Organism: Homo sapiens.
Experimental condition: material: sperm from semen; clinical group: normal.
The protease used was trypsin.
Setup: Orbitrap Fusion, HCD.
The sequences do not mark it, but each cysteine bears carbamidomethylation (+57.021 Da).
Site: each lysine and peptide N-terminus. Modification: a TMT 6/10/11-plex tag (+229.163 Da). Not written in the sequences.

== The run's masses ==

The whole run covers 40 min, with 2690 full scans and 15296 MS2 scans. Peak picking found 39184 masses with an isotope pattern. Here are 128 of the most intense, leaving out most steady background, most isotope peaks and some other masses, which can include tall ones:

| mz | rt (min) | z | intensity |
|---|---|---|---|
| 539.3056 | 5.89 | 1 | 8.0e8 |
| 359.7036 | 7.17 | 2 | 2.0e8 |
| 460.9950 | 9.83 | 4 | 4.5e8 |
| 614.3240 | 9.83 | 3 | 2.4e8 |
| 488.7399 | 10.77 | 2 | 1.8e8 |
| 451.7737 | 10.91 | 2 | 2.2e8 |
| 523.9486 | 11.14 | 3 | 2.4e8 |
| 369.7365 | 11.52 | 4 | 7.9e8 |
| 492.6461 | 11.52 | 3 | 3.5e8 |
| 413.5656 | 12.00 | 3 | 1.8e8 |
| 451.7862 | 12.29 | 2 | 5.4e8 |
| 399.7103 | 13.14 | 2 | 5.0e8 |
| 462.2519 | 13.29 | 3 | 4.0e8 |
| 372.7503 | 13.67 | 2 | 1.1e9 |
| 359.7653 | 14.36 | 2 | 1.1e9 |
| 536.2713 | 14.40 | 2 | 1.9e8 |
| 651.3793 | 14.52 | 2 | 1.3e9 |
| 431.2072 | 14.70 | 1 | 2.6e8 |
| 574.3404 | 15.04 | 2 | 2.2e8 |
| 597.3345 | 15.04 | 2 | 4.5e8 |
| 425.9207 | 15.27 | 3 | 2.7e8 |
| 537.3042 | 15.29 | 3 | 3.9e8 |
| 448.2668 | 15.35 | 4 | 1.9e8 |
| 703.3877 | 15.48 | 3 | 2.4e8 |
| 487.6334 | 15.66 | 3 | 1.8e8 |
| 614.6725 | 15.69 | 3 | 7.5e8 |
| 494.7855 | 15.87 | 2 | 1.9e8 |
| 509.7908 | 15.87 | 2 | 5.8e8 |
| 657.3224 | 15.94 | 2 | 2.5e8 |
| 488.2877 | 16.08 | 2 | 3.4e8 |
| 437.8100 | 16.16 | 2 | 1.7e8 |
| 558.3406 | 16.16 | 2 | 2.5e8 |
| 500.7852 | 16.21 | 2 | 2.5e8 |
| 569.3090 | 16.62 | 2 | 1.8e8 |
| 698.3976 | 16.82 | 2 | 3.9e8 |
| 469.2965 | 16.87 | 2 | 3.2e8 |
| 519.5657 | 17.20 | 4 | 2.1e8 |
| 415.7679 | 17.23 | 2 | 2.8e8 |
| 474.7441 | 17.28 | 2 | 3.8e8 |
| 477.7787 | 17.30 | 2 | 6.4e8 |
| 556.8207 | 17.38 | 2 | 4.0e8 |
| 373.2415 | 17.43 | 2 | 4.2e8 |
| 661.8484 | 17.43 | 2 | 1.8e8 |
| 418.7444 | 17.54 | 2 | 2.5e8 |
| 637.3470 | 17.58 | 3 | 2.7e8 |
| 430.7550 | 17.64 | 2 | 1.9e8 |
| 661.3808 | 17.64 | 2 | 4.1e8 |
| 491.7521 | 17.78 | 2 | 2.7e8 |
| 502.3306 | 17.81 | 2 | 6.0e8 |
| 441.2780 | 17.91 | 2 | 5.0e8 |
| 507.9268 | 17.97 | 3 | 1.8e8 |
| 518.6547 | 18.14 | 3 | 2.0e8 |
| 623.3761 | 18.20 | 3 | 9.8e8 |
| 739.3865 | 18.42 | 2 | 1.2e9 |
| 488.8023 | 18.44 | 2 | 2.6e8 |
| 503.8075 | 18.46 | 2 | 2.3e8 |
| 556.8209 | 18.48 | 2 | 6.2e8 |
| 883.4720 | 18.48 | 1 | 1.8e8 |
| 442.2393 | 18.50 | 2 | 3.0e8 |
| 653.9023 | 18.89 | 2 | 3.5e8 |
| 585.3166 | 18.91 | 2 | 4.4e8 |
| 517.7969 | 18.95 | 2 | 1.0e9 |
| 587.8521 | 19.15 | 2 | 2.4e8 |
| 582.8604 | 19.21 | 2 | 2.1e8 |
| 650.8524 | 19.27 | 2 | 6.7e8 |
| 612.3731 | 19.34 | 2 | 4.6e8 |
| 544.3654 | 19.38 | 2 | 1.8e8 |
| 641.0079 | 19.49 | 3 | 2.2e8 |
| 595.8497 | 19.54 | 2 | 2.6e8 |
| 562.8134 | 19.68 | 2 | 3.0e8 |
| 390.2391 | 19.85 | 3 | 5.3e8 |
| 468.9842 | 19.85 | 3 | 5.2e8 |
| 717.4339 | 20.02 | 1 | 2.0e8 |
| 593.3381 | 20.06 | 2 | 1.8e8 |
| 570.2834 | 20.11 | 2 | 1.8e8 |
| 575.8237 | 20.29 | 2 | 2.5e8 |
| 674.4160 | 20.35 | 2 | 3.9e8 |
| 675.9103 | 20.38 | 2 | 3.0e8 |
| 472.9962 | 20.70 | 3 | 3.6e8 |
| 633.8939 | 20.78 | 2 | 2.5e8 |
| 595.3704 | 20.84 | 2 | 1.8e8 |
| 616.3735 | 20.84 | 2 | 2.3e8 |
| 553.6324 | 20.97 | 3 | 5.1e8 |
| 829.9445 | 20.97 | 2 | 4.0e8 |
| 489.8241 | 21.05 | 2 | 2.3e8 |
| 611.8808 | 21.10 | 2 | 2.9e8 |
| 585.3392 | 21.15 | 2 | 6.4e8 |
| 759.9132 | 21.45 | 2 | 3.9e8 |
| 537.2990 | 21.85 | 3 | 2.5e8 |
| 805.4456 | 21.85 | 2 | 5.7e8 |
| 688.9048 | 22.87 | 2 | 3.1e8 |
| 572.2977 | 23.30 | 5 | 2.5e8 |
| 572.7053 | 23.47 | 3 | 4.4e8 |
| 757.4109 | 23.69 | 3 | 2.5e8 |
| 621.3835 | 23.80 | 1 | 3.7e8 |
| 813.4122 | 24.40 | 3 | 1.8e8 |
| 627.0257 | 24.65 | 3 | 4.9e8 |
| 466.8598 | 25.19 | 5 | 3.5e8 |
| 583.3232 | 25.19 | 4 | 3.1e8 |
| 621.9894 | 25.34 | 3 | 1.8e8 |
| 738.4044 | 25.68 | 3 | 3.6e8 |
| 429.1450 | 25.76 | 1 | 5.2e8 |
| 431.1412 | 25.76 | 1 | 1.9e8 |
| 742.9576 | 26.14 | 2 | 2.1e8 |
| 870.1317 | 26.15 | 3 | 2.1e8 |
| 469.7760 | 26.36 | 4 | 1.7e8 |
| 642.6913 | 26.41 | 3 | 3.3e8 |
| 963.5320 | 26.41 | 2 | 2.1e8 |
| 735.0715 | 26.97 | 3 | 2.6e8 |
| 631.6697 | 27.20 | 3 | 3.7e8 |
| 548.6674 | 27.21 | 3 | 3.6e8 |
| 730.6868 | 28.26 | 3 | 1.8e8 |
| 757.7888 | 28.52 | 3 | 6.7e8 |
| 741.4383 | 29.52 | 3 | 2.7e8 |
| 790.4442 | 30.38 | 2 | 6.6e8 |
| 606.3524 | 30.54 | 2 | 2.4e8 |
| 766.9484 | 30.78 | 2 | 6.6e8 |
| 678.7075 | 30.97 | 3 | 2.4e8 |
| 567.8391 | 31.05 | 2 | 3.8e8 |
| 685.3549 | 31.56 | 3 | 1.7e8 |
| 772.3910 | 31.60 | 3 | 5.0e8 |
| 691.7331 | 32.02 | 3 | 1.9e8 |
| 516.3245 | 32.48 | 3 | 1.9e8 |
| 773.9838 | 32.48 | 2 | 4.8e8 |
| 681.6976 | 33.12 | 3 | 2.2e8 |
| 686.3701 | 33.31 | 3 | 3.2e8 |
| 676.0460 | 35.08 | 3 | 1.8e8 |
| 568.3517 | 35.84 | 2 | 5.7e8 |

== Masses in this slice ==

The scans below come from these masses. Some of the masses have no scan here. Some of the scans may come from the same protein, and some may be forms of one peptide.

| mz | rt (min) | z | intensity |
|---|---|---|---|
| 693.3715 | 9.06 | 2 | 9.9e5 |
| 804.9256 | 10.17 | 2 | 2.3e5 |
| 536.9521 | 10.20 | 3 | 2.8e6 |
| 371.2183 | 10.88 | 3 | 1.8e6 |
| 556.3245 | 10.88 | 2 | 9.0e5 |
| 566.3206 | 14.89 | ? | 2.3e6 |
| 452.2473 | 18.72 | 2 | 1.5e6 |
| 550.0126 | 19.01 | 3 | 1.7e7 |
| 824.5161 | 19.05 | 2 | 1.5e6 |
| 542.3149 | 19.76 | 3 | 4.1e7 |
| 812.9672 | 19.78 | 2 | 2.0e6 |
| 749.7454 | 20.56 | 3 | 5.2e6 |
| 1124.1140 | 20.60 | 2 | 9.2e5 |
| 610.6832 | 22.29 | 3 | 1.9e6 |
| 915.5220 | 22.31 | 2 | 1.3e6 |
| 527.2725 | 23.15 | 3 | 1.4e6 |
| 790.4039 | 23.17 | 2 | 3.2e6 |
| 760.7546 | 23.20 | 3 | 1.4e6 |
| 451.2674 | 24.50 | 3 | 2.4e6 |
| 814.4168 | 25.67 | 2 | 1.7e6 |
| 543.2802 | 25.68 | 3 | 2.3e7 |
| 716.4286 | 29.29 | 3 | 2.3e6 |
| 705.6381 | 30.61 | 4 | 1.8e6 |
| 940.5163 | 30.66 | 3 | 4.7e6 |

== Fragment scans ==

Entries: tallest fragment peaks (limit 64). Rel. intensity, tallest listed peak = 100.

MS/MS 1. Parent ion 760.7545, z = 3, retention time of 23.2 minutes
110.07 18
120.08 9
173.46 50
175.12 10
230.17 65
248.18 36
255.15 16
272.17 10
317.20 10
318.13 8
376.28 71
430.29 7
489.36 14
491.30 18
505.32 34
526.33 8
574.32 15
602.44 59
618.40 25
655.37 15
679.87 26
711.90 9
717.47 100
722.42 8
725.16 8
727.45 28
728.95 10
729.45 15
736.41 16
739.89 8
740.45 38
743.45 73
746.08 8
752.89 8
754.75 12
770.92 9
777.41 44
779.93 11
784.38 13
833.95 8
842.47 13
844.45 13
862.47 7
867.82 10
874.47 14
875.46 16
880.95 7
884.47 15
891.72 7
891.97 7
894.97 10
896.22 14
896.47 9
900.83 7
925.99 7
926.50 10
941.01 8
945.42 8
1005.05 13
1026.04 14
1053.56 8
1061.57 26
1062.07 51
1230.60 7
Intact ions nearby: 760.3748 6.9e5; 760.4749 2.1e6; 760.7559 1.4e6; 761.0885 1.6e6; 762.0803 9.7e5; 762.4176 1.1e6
Matches: {"SITYKEEEDLTLQPR": "very strong, 99%"}
Source protein: Ornithine decarboxylase antizyme 3 (OAZ3, Q9UMX2)
What each peak is:
m/z 175.12: y_1
m/z 230.17: intact tag
m/z 255.15: y_2-NH3
m/z 272.17: y_2
m/z 317.20: b_1
m/z 430.29: b_2
m/z 526.33: b_5^2
m/z 655.37: b_7^2
m/z 727.45: y_6
m/z 754.75: prec-H2O^3
m/z 777.41: b_9^2
m/z 833.95: b_10^2
m/z 842.47: y_7
m/z 875.46: y_12^2
m/z 884.47: b_11^2
m/z 925.99: y_13^2
m/z 926.50: y_13^2 iso1
m/z 941.01: b_12^2
m/z 1005.05: b_13^2

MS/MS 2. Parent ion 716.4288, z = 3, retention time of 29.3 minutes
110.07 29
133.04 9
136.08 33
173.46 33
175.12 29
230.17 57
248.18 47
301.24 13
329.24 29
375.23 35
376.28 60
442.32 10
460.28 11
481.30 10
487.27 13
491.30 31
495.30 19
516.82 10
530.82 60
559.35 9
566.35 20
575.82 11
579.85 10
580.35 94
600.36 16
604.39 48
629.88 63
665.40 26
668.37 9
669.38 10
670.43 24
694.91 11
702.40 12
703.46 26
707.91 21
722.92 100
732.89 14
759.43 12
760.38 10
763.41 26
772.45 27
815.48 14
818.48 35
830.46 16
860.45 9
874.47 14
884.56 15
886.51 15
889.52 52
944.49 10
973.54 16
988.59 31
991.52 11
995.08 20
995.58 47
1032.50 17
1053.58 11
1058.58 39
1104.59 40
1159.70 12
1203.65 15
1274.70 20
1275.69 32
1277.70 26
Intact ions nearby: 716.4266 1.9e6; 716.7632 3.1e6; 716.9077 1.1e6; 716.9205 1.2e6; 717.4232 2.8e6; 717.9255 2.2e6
Matches: {"LKCEAVVADVLDK": "very strong, 99%"}
Source protein: Peroxisomal multifunctional enzyme type 2 (HSD17B4, P51659)
What each peak is:
m/z 133.04: imm. C(cam)
m/z 230.17: intact tag
m/z 376.28: y_1
m/z 491.30: y_2
m/z 495.30: b_4^2
m/z 530.82: b_5^2
m/z 579.85: y_9^2
m/z 580.35: b_6^2
m/z 604.39: y_3
m/z 629.88: b_7^2
m/z 665.40: b_8^2
m/z 703.46: y_4
m/z 722.92: b_9^2
m/z 772.45: b_10^2
m/z 818.48: y_5
m/z 886.51: b_12^2
m/z 889.52: y_6
m/z 988.59: y_7
m/z 1159.70: b_6

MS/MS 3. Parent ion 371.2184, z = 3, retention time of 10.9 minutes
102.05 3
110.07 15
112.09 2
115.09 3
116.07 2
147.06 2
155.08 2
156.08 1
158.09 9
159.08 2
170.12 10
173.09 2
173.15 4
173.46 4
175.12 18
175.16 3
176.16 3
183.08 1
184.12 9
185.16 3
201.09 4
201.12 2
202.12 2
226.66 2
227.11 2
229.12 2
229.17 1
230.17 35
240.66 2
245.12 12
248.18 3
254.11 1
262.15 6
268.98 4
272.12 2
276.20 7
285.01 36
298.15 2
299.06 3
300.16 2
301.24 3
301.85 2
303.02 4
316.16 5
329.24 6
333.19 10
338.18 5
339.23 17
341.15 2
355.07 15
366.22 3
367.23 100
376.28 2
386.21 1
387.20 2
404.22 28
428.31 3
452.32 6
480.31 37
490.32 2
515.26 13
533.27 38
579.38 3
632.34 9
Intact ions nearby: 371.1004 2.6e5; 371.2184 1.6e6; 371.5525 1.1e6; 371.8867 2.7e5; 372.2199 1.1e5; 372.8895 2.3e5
Matches: {"HLVEAASR": "very strong, 99%"}
Source protein: Sec1 family domain-containing protein 2 (SCFD2, Q8WU76)
What each peak is:
m/z 102.05: imm. E
m/z 110.07: imm. H
m/z 112.09: imm. R-NH3
m/z 158.09: y_1-NH3
m/z 159.08: int. AS
m/z 173.09: int. EA-CO
m/z 175.12: y_1
m/z 183.08: int. EA-H2O
m/z 184.12: b_1^2
m/z 201.09: int. EA
m/z 201.12: int. VE-CO
m/z 229.12: int. VE
m/z 230.17: intact tag
m/z 240.66: b_2^2
m/z 245.12: y_2-NH3
m/z 254.11: int. EAA-H2O
m/z 262.15: y_2
m/z 272.12: int. EAA
m/z 300.16: int. VEA
m/z 316.16: y_3-NH3
m/z 333.19: y_3
m/z 339.23: a_1
m/z 367.23: b_1
m/z 386.21: y_4-H2O
m/z 387.20: y_4-NH3
m/z 404.22: y_4
m/z 452.32: a_2
m/z 480.31: b_2
m/z 515.26: y_5-H2O
m/z 533.27: y_5
m/z 579.38: b_3
m/z 632.34: y_6

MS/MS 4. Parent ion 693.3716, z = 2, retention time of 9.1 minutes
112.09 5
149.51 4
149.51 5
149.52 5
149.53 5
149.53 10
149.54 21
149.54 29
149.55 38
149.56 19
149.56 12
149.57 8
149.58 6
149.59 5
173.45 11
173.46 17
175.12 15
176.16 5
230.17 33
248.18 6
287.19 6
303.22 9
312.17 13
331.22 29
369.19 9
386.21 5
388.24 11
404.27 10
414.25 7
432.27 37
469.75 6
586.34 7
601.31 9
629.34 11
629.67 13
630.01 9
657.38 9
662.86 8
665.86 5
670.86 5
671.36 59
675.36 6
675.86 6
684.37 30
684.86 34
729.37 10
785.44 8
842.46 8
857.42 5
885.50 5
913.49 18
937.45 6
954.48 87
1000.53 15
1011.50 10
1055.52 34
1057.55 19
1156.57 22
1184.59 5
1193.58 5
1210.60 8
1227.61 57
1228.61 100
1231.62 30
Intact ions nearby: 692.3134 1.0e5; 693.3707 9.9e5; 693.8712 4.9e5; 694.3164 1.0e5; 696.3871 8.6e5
Matches: {"TTPQQGASGPGR": "very strong, 99%"}
Source protein: Rho guanine nucleotide exchange factor 5 (ARHGEF5, Q12774)
What each peak is:
m/z 112.09: imm. R-NH3
m/z 175.12: y_1
m/z 230.17: intact tag
m/z 303.22: a_1
m/z 312.17: y_3-NH3
m/z 331.22: b_1
m/z 369.19: y_4-NH3
m/z 386.21: y_4
m/z 404.27: a_2
m/z 414.25: b_2-H2O
m/z 432.27: b_2
m/z 601.31: y_7
m/z 657.38: b_4
m/z 684.37: prec-H2O^2
m/z 684.86: prec-NH3^2
m/z 729.37: y_8
m/z 785.44: b_5
m/z 842.46: b_6
m/z 857.42: y_9
m/z 885.50: a_7
m/z 913.49: b_7
m/z 937.45: y_10-NH3
m/z 954.48: y_10
m/z 1000.53: b_8
m/z 1055.52: y_11
m/z 1057.55: b_9

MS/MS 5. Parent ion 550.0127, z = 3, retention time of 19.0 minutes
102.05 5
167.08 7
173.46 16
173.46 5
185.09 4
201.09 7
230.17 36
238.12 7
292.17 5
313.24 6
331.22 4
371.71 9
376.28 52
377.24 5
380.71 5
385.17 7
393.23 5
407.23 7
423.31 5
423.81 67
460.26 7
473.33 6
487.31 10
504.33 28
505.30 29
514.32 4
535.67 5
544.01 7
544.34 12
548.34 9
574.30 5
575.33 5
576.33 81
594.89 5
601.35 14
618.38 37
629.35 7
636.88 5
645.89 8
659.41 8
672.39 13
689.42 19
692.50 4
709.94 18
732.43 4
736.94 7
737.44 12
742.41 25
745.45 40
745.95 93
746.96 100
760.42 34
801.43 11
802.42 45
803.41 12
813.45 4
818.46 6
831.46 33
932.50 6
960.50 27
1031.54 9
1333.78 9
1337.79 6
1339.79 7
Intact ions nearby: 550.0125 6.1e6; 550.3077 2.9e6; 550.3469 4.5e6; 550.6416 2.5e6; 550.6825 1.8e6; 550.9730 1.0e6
Matches: {"TENIDIKK": "very strong, 99%"}
Source protein: Geranylgeranyl pyrophosphate synthase (GGPS1, O95749)
What each peak is:
m/z 102.05: imm. E
m/z 230.17: intact tag
m/z 331.22: b_1
m/z 376.28: y_1
m/z 423.81: y_3^2
m/z 460.26: b_2
m/z 544.01: prec-H2O^3
m/z 544.34: prec-H2O^3 iso1
m/z 574.30: b_3
m/z 594.89: y_6^2
m/z 636.88: b_7^2
m/z 659.41: y_7^2
m/z 802.42: b_5
Likely also present: FQAPSAEANQK/3 at m/z 550.31, with y_2 504.33, b_2 505.30, b_3 576.33, y_3 618.38, y_4 689.42, b_5 760.42, y_5 818.46, b_6 831.46, b_7 960.50, b_8 1031.54

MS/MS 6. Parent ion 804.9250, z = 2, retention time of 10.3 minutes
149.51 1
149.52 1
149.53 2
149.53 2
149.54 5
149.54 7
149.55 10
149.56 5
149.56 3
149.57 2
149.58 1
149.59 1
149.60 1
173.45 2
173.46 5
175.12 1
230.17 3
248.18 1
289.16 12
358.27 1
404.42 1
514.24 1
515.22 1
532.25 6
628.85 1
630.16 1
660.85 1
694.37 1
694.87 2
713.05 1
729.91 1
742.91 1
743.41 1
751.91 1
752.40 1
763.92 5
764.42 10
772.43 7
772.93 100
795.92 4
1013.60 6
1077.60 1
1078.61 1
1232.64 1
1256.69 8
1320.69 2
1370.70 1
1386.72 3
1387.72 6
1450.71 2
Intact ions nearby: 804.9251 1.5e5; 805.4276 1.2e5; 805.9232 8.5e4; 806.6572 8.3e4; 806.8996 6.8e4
Matches: {"M[+15.9949]VEKDQDGGR": "strong, 90%"}
Source protein: Small ribosomal subunit protein eS19 (RPS19, P39019)
What each peak is:
m/z 175.12: y_1
m/z 230.17: intact tag
m/z 289.16: y_3
m/z 514.24: y_5-H2O
m/z 515.22: y_5-NH3
m/z 532.25: y_5
m/z 660.85: b_7^2
m/z 772.93: prec-CH4SO^2
m/z 795.92: prec-H2O^2
m/z 1013.60: b_5-CH4SO
m/z 1077.60: b_5
m/z 1078.61: b_5 iso1
m/z 1232.64: y_9
m/z 1256.69: b_7-CH4SO
m/z 1320.69: b_7

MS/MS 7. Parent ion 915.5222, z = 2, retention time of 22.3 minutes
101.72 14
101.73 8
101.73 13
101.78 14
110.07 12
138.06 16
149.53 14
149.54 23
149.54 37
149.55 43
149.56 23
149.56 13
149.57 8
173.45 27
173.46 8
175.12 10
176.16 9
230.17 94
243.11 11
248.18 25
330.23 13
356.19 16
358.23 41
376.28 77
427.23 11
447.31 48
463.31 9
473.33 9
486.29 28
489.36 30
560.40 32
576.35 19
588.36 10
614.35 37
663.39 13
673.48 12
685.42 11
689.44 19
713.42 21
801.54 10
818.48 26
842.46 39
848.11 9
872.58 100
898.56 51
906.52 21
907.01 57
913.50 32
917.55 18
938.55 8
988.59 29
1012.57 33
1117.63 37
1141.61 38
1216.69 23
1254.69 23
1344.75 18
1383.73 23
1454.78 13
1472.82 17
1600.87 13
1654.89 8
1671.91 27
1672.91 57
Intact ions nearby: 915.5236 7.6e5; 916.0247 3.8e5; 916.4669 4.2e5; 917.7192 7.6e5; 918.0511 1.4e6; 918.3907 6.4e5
Matches: {"QQQVEAVELEAK": "very strong, 99%"}
Source protein: Kinectin (KTN1, Q86UP2)
What each peak is:
m/z 230.17: intact tag
m/z 330.23: a_1
m/z 356.19: int. QQV
m/z 358.23: b_1
m/z 376.28: y_1
m/z 447.31: y_2
m/z 486.29: b_2
m/z 576.35: y_3
m/z 614.35: b_3
m/z 685.42: a_4
m/z 689.44: y_4
m/z 713.42: b_4
m/z 818.48: y_5
m/z 842.46: b_5
m/z 906.52: prec-H2O^2
m/z 907.01: prec-NH3^2
m/z 913.50: b_6
m/z 917.55: y_6
m/z 988.59: y_7
m/z 1012.57: b_7
m/z 1117.63: y_8
m/z 1141.61: b_8
m/z 1216.69: y_9
m/z 1254.69: b_9
m/z 1344.75: y_10
m/z 1383.73: b_10
m/z 1454.78: b_11
m/z 1472.82: y_11

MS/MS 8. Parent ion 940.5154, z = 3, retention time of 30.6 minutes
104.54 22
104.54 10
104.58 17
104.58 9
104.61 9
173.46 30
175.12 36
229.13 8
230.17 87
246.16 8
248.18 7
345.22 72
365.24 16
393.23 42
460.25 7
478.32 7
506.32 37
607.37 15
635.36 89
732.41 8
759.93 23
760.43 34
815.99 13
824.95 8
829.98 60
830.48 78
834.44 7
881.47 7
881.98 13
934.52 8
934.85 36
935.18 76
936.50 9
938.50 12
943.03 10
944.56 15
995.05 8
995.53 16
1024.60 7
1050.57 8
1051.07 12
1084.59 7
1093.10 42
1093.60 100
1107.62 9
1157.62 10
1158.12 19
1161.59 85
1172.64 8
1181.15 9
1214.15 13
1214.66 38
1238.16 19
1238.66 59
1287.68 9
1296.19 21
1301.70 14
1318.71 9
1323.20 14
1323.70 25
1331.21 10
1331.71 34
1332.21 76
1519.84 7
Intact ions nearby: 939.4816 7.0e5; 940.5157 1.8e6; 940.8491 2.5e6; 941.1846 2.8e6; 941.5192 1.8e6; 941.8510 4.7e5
Matches: {"YLEPVLNNEKPETNLFDVAR": "very strong, 99%"}
Source protein: Sperm-associated antigen 17 (SPAG17, Q6Q759)
What each peak is:
m/z 175.12: y_1
m/z 229.13: y_2-NH3
m/z 230.17: intact tag
m/z 246.16: y_2
m/z 345.22: y_3
m/z 365.24: a_1
m/z 393.23: b_1
m/z 460.25: y_4
m/z 478.32: a_2
m/z 506.32: b_2
m/z 607.37: a_3
m/z 635.36: b_3
m/z 732.41: b_4
m/z 759.93: y_11^2
m/z 760.43: y_11^2 iso1
m/z 829.98: b_10^2
m/z 830.48: b_10^2 iso1
m/z 834.44: y_7
m/z 881.47: y_13^2
m/z 881.98: y_13^2 iso1
m/z 934.52: prec-H2O^3
m/z 934.85: prec-NH3^3
m/z 935.18: prec-NH3^3 iso1
m/z 938.50: y_14^2
m/z 943.03: b_12^2
m/z 944.56: b_6
m/z 1050.57: b_14^2
m/z 1051.07: b_14^2 iso1
m/z 1084.59: y_17-NH3^2
m/z 1093.10: y_17^2
m/z 1093.60: y_17^2 iso1
m/z 1157.62: y_18^2
m/z 1158.12: y_18^2 iso1
m/z 1161.59: y_10
m/z 1172.64: b_8
m/z 1214.15: y_19^2
m/z 1238.16: b_17^2
m/z 1301.70: b_9

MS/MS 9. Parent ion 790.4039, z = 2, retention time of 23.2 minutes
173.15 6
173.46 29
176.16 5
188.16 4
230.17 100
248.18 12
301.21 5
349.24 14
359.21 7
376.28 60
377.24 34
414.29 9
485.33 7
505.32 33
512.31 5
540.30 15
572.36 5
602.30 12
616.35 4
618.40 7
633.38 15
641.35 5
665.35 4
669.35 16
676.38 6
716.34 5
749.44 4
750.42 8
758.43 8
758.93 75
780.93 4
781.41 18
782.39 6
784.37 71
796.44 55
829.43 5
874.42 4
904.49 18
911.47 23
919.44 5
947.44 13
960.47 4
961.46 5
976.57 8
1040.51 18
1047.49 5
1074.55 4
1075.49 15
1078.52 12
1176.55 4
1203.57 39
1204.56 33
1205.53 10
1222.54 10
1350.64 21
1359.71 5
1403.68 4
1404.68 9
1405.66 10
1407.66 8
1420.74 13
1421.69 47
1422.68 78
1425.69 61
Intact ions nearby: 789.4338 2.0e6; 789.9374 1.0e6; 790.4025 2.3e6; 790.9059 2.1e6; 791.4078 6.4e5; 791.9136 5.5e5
Matches: {"FYEDYQEK": "very strong, 99%"}
Source protein: ATPase family gene 2 protein homolog A (AFG2A, Q8NB90)
What each peak is:
m/z 230.17: intact tag
m/z 349.24: a_1
m/z 376.28: y_1
m/z 377.24: b_1
m/z 505.32: y_2
m/z 512.31: a_2
m/z 540.30: b_2
m/z 616.35: y_3-NH3
m/z 633.38: y_3
m/z 641.35: a_3
m/z 669.35: b_3
m/z 781.41: prec-H2O^2
m/z 784.37: b_4
m/z 796.44: y_4
m/z 911.47: y_5
m/z 919.44: a_5
m/z 947.44: b_5
m/z 1040.51: y_6
m/z 1047.49: a_6
m/z 1075.49: b_6
m/z 1203.57: y_7

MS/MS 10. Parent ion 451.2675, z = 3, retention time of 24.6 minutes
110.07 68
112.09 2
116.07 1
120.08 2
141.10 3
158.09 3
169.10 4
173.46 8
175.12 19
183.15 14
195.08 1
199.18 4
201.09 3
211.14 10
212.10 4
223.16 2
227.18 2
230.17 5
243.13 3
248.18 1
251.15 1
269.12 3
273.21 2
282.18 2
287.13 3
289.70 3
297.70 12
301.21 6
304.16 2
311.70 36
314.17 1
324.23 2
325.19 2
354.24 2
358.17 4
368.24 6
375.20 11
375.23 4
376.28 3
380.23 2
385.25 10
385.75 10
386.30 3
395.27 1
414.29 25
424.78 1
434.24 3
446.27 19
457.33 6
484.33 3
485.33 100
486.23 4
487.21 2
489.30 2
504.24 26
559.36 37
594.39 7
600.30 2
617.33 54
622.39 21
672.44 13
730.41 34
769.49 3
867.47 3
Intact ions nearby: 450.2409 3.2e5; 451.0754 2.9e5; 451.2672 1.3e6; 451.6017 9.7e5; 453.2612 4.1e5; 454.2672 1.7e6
Matches: {"ALAHLLEAER": "very strong, 99%"}
Source protein: ProSAAS (PCSK1N, Q9UHG2)
What each peak is:
m/z 110.07: imm. H
m/z 112.09: imm. R-NH3
m/z 158.09: y_1-NH3
m/z 175.12: y_1
m/z 199.18: int. LL-CO
m/z 201.09: int. EA
m/z 223.16: int. HL-CO
m/z 227.18: int. LL
m/z 230.17: intact tag
m/z 243.13: int. LE
m/z 251.15: int. HL
m/z 273.21: a_1
m/z 287.13: y_2-NH3
m/z 301.21: b_1
m/z 304.16: y_2
m/z 311.70: b_4^2
m/z 314.17: int. LEA
m/z 358.17: y_3-NH3
m/z 368.24: b_5^2
m/z 375.20: y_3
m/z 386.30: a_2
m/z 414.29: b_2
m/z 424.78: b_6^2
m/z 434.24: y_7^2
m/z 457.33: a_3
m/z 485.33: b_3
m/z 486.23: y_4-H2O
m/z 487.21: y_4-NH3
m/z 489.30: b_7^2
m/z 504.24: y_4
m/z 594.39: a_4
m/z 600.30: y_5-NH3
m/z 617.33: y_5
m/z 622.39: b_4
m/z 730.41: y_6
m/z 867.47: y_7

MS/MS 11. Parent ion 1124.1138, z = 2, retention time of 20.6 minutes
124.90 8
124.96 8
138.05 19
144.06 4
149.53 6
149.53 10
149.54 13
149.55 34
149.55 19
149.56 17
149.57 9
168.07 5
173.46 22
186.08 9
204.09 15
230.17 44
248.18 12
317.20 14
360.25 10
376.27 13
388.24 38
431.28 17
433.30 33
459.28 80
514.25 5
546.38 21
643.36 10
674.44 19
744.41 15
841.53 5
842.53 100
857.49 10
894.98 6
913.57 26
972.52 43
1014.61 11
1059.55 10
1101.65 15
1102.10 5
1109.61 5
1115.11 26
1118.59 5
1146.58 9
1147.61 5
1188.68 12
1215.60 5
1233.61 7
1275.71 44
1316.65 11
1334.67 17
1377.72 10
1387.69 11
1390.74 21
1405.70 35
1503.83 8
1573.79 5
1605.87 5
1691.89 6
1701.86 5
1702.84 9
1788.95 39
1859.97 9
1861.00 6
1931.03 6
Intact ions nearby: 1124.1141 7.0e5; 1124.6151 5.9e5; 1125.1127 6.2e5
Matches: {"SAAPSTLDSSSTAPAQLGK": "very strong, 99%"}
Source protein: Signal recognition particle receptor subunit beta (SRPRB, Q9Y5M8)
What each peak is:
m/z 230.17: intact tag
m/z 317.20: b_1
m/z 360.25: a_2
m/z 376.27: y_1
m/z 388.24: b_2
m/z 431.28: a_3
m/z 433.30: y_2
m/z 459.28: b_3
m/z 514.25: int. PSTLD
m/z 546.38: y_3
m/z 643.36: b_5
m/z 674.44: y_4
m/z 744.41: b_6
m/z 842.53: y_6
m/z 857.49: b_7
m/z 894.98: y_16^2
m/z 913.57: y_7
m/z 972.52: b_8
m/z 1014.61: y_8
m/z 1059.55: b_9
m/z 1101.65: y_9
m/z 1115.11: prec-H2O^2
m/z 1118.59: a_10
m/z 1146.58: b_10
m/z 1188.68: y_10
m/z 1215.60: b_11-H2O
m/z 1233.61: b_11
m/z 1275.71: y_11
m/z 1316.65: b_12-H2O
m/z 1334.67: b_12
m/z 1387.69: b_13-H2O
m/z 1390.74: y_12
m/z 1405.70: b_13
m/z 1503.83: y_13
m/z 1573.79: b_15
m/z 1691.89: y_15
m/z 1701.86: b_16
m/z 1788.95: y_16
m/z 1859.97: y_17
m/z 1931.03: y_18

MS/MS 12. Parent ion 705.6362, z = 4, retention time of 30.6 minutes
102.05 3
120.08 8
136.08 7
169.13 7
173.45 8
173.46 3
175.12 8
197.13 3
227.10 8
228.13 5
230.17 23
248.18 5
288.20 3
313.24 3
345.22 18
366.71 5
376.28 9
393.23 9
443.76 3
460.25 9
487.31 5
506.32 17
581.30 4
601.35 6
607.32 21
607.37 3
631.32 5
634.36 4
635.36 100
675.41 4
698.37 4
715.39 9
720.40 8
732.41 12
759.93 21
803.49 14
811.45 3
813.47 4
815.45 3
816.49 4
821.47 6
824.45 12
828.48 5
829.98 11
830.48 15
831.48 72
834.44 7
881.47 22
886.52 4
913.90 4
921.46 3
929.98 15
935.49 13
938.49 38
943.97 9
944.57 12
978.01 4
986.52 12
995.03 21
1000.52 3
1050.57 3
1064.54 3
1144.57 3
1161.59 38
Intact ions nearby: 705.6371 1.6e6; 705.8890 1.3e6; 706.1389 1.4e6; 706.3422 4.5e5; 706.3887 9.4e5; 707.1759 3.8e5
The same neutral mass as scan 8, in a different charge state and at about the same time. The peaks in common include scan 8's y_1, y_3, y_4, y_7, y_10, y_11^2, y_13^2 and y_14^2.
Matches: {"YLEPVLNNEKPETNLFDVAR": "very strong, 99%"}
Source protein: Sperm-associated antigen 17 (SPAG17, Q6Q759)
What each peak is:
m/z 102.05: imm. E
m/z 120.08: imm. F
m/z 136.08: imm. Y
m/z 169.13: int. PV-CO
m/z 175.12: y_1
m/z 197.13: int. PV
m/z 227.10: int. EP
m/z 228.13: int. LN
m/z 230.17: intact tag
m/z 345.22: y_3
m/z 393.23: b_1
m/z 460.25: y_4
m/z 487.31: int. EK
m/z 506.32: b_2
m/z 581.30: y_10^2
m/z 601.35: int. NEK
m/z 607.32: y_5
m/z 607.37: a_3
m/z 635.36: b_3
m/z 715.39: int. NNEK
m/z 720.40: y_6
m/z 732.41: b_4
m/z 759.93: y_11^2
m/z 803.49: a_5
m/z 813.47: b_5-H2O
m/z 815.45: y_12-H2O^2
m/z 821.47: b_10-NH3^2
m/z 824.45: y_12^2
m/z 829.98: b_10^2
m/z 830.48: b_10^2 iso1
m/z 831.48: b_5
m/z 834.44: y_7
m/z 881.47: y_13^2
m/z 929.98: y_14-NH3^2
m/z 935.49: y_8
m/z 938.49: y_14^2
m/z 944.57: b_6
m/z 986.52: y_15-NH3^2
m/z 995.03: y_15^2
m/z 1050.57: b_14^2
m/z 1064.54: y_9
m/z 1144.57: y_10-NH3
m/z 1161.59: y_10

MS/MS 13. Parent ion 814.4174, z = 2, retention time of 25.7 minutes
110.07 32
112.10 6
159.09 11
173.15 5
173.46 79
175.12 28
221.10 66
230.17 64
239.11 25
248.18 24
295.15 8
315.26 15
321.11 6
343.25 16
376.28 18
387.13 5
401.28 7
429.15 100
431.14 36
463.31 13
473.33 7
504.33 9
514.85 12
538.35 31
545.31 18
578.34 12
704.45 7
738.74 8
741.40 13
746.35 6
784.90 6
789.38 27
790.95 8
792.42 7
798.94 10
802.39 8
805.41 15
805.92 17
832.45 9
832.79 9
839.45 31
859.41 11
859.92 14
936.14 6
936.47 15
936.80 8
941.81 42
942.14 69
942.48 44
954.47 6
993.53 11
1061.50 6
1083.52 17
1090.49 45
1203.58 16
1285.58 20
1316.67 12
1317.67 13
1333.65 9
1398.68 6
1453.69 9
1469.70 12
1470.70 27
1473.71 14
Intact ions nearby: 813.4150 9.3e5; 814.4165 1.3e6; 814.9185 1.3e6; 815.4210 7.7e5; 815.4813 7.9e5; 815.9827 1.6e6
Matches: {"ISDEDWDIIHR": "very strong, 99%"}
Source protein: Peroxisomal multifunctional enzyme type 2 (HSD17B4, P51659)
What each peak is:
m/z 110.07: imm. H
m/z 159.09: imm. W
m/z 175.12: y_1
m/z 230.17: intact tag
m/z 295.15: y_2-NH3
m/z 315.26: a_1
m/z 343.25: b_1
m/z 538.35: y_4
m/z 545.31: b_3
m/z 789.38: b_5
m/z 805.41: prec-H2O^2
m/z 805.92: prec-H2O^2 iso1
m/z 839.45: y_6
m/z 936.47: y_7-H2O
m/z 954.47: y_7
m/z 1083.52: y_8
m/z 1090.49: b_7
m/z 1203.58: b_8
m/z 1285.58: y_10
m/z 1316.67: b_9
m/z 1317.67: b_9 iso1

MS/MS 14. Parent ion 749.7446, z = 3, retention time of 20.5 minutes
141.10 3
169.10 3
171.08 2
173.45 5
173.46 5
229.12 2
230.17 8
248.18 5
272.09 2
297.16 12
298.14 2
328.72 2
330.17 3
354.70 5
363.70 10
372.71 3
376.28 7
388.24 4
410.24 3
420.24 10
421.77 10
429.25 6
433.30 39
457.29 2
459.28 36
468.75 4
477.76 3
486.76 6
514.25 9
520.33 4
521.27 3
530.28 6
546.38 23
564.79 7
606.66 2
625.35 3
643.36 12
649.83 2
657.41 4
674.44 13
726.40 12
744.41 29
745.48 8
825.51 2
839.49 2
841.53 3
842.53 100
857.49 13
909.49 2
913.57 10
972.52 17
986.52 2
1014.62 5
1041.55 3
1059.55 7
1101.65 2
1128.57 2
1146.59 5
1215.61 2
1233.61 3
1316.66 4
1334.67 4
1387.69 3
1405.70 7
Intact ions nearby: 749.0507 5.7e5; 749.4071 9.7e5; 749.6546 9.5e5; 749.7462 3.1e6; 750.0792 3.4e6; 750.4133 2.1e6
The same neutral mass as scan 11, at another charge and at about the same time. Recurring here: that scan's y_1, y_2, y_3, y_4, y_6, y_7, y_8 and y_9.
Matches: {"SAAPSTLDSSSTAPAQLGK": "very strong, 99%"}
Source protein: Signal recognition particle receptor subunit beta (SRPRB, Q9Y5M8)
What each peak is:
m/z 141.10: int. AP-CO
m/z 169.10: int. AP
m/z 229.12: int. LD
m/z 230.17: intact tag
m/z 297.16: int. PAQ
m/z 330.17: int. TLD
m/z 376.28: y_1
m/z 388.24: b_2
m/z 410.24: int. PAQL
m/z 421.77: y_6^2
m/z 433.30: y_2
m/z 457.29: y_7^2
m/z 459.28: b_3
m/z 514.25: int. PSTLD
m/z 546.38: y_3
m/z 625.35: b_5-H2O
m/z 643.36: b_5
m/z 657.41: y_4-NH3
m/z 674.44: y_4
m/z 726.40: b_6-H2O
m/z 744.41: b_6
m/z 745.48: y_5
m/z 825.51: y_6-NH3
m/z 839.49: b_7-H2O
m/z 842.53: y_6
m/z 857.49: b_7
m/z 913.57: y_7
m/z 972.52: b_8
m/z 1014.62: y_8
m/z 1041.55: b_9-H2O
m/z 1059.55: b_9
m/z 1101.65: y_9
m/z 1128.57: b_10-H2O
m/z 1146.59: b_10
m/z 1215.61: b_11-H2O
m/z 1233.61: b_11
m/z 1316.66: b_12-H2O
m/z 1334.67: b_12
m/z 1387.69: b_13-H2O
m/z 1405.70: b_13

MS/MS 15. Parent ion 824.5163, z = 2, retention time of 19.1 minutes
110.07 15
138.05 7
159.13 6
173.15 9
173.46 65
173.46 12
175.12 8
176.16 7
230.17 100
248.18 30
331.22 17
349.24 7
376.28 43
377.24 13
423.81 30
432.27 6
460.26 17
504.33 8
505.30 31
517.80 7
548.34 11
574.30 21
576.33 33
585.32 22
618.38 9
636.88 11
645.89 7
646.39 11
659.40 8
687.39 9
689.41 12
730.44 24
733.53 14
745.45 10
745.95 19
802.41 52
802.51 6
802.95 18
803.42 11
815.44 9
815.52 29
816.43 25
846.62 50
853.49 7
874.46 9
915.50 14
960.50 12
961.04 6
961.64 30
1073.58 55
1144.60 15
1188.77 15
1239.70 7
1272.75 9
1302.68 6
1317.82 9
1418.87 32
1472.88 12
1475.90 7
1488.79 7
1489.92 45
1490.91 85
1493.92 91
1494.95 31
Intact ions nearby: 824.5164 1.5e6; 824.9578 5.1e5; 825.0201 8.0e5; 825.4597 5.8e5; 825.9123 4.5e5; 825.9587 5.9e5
Same neutral mass as scan 5, at another charge and at about the same time. The peaks in common include that scan's b_1, b_2, b_3, b_5, b_7^2 and y_1.
Matches: {"TENIDIKK": "very strong, 99%"}
Source protein: Geranylgeranyl pyrophosphate synthase (GGPS1, O95749)
What each peak is:
m/z 230.17: intact tag
m/z 331.22: b_1
m/z 376.28: y_1
m/z 432.27: a_2
m/z 460.26: b_2
m/z 574.30: b_3
m/z 636.88: b_7^2
m/z 659.40: a_4
m/z 687.39: b_4
m/z 733.53: y_2
m/z 802.41: b_5
m/z 815.52: prec-H2O^2
m/z 846.62: y_3
m/z 915.50: b_6
m/z 961.64: y_4
m/z 1188.77: y_6
m/z 1272.75: b_7
m/z 1317.82: y_7
Likely also present: FQAPSAEANQK/2 at m/z 824.95, with y_2 504.33, b_2 505.30, b_3 576.33, y_3 618.38, y_4 689.41, b_7 960.50, y_8 1073.58

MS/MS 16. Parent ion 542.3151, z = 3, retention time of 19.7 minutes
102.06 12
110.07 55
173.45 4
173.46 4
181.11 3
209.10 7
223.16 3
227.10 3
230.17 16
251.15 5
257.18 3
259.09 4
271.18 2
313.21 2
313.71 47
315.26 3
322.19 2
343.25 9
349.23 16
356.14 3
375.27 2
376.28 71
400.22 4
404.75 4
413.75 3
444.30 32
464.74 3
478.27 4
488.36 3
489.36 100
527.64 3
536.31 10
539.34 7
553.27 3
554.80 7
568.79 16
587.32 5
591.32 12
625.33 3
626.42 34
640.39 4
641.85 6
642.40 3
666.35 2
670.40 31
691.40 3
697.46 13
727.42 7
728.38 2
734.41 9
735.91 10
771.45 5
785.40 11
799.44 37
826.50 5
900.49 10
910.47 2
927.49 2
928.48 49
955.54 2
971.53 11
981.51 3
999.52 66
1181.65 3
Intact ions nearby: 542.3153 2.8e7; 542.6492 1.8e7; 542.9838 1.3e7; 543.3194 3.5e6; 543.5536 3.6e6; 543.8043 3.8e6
Matches: {"LTPEEEAHLK": "very strong, 99%"}
Source protein: L-lactate dehydrogenase A-like 6B (LDHAL6B, Q9BYZ2)
What each peak is:
m/z 102.06: imm. E
m/z 110.07: imm. H
m/z 181.11: int. AH-CO
m/z 209.10: int. AH
m/z 223.16: int. HL-CO
m/z 227.10: int. PE
m/z 230.17: intact tag
m/z 251.15: int. HL
m/z 259.09: int. EE
m/z 313.71: y_3^2
m/z 315.26: a_1
m/z 322.19: int. AHL
m/z 343.25: b_1
m/z 349.23: y_4^2
m/z 356.14: int. PEE
m/z 376.28: y_1
m/z 404.75: y_5-H2O^2
m/z 413.75: y_5^2
m/z 444.30: b_2
m/z 478.27: y_6^2
m/z 489.36: y_2
m/z 536.31: prec-H2O^3
m/z 568.79: b_8^2
m/z 591.32: y_8^2
m/z 625.33: b_9^2
m/z 626.42: y_3
m/z 641.85: y_9^2
m/z 642.40: a_4
m/z 670.40: b_4
m/z 697.46: y_4
m/z 771.45: a_5
m/z 799.44: b_5
m/z 826.50: y_5
m/z 900.49: a_6
m/z 910.47: b_6-H2O
m/z 928.48: b_6
m/z 955.54: y_6
m/z 971.53: a_7
m/z 981.51: b_7-H2O
m/z 999.52: b_7
m/z 1181.65: y_8

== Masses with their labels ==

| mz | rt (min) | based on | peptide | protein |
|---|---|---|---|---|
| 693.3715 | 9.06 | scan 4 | TTPQQGASGPGR | ARHGEF5 |
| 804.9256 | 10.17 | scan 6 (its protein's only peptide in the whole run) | M[+15.9949]VEKDQDGGR | RPS19 (rests on one peptide) |
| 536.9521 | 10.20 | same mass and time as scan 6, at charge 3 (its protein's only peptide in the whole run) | M[+15.9949]VEKDQDGGR | RPS19 (rests on one peptide) |
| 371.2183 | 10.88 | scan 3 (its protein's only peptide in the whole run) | HLVEAASR | SCFD2 (rests on one peptide) |
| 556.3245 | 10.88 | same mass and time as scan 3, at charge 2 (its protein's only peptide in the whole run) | HLVEAASR | SCFD2 (rests on one peptide) |
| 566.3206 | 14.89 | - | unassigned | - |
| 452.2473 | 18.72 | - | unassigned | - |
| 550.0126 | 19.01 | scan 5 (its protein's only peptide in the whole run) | TENIDIKK | GGPS1 (rests on one peptide) |
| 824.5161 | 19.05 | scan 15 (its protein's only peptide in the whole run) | TENIDIKK | GGPS1 (rests on one peptide) |
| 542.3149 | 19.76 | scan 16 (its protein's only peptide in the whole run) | LTPEEEAHLK | LDHAL6B (rests on one peptide) |
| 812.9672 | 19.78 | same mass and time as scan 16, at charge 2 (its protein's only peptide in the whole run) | LTPEEEAHLK | LDHAL6B (rests on one peptide) |
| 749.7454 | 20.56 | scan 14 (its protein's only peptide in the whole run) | SAAPSTLDSSSTAPAQLGK | SRPRB (rests on one peptide) |
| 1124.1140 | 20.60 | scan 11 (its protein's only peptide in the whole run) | SAAPSTLDSSSTAPAQLGK | SRPRB (rests on one peptide) |
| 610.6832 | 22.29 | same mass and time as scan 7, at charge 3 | QQQVEAVELEAK | KTN1 |
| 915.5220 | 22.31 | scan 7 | QQQVEAVELEAK | KTN1 |
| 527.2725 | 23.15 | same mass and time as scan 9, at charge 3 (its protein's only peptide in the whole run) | FYEDYQEK | AFG2A (rests on one peptide) |
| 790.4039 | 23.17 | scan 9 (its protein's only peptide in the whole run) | FYEDYQEK | AFG2A (rests on one peptide) |
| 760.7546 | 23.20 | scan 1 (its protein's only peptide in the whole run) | SITYKEEEDLTLQPR | OAZ3 (rests on one peptide) |
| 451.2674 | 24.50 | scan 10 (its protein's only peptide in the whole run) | ALAHLLEAER | PCSK1N (rests on one peptide) |
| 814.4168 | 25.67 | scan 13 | ISDEDWDIIHR | HSD17B4 |
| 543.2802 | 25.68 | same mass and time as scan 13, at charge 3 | ISDEDWDIIHR | HSD17B4 |
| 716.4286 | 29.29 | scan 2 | LKCEAVVADVLDK | HSD17B4 |
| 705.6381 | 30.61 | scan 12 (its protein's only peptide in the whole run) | YLEPVLNNEKPETNLFDVAR | SPAG17 (rests on one peptide) |
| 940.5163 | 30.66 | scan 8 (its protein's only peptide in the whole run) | YLEPVLNNEKPETNLFDVAR | SPAG17 (rests on one peptide) |

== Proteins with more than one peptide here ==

- Scans 2 and 13: 2 peptides of Peroxisomal multifunctional enzyme type 2 (HSD17B4, P51659). These scans cover residues 111-121 and 423-435 of its 736 residues.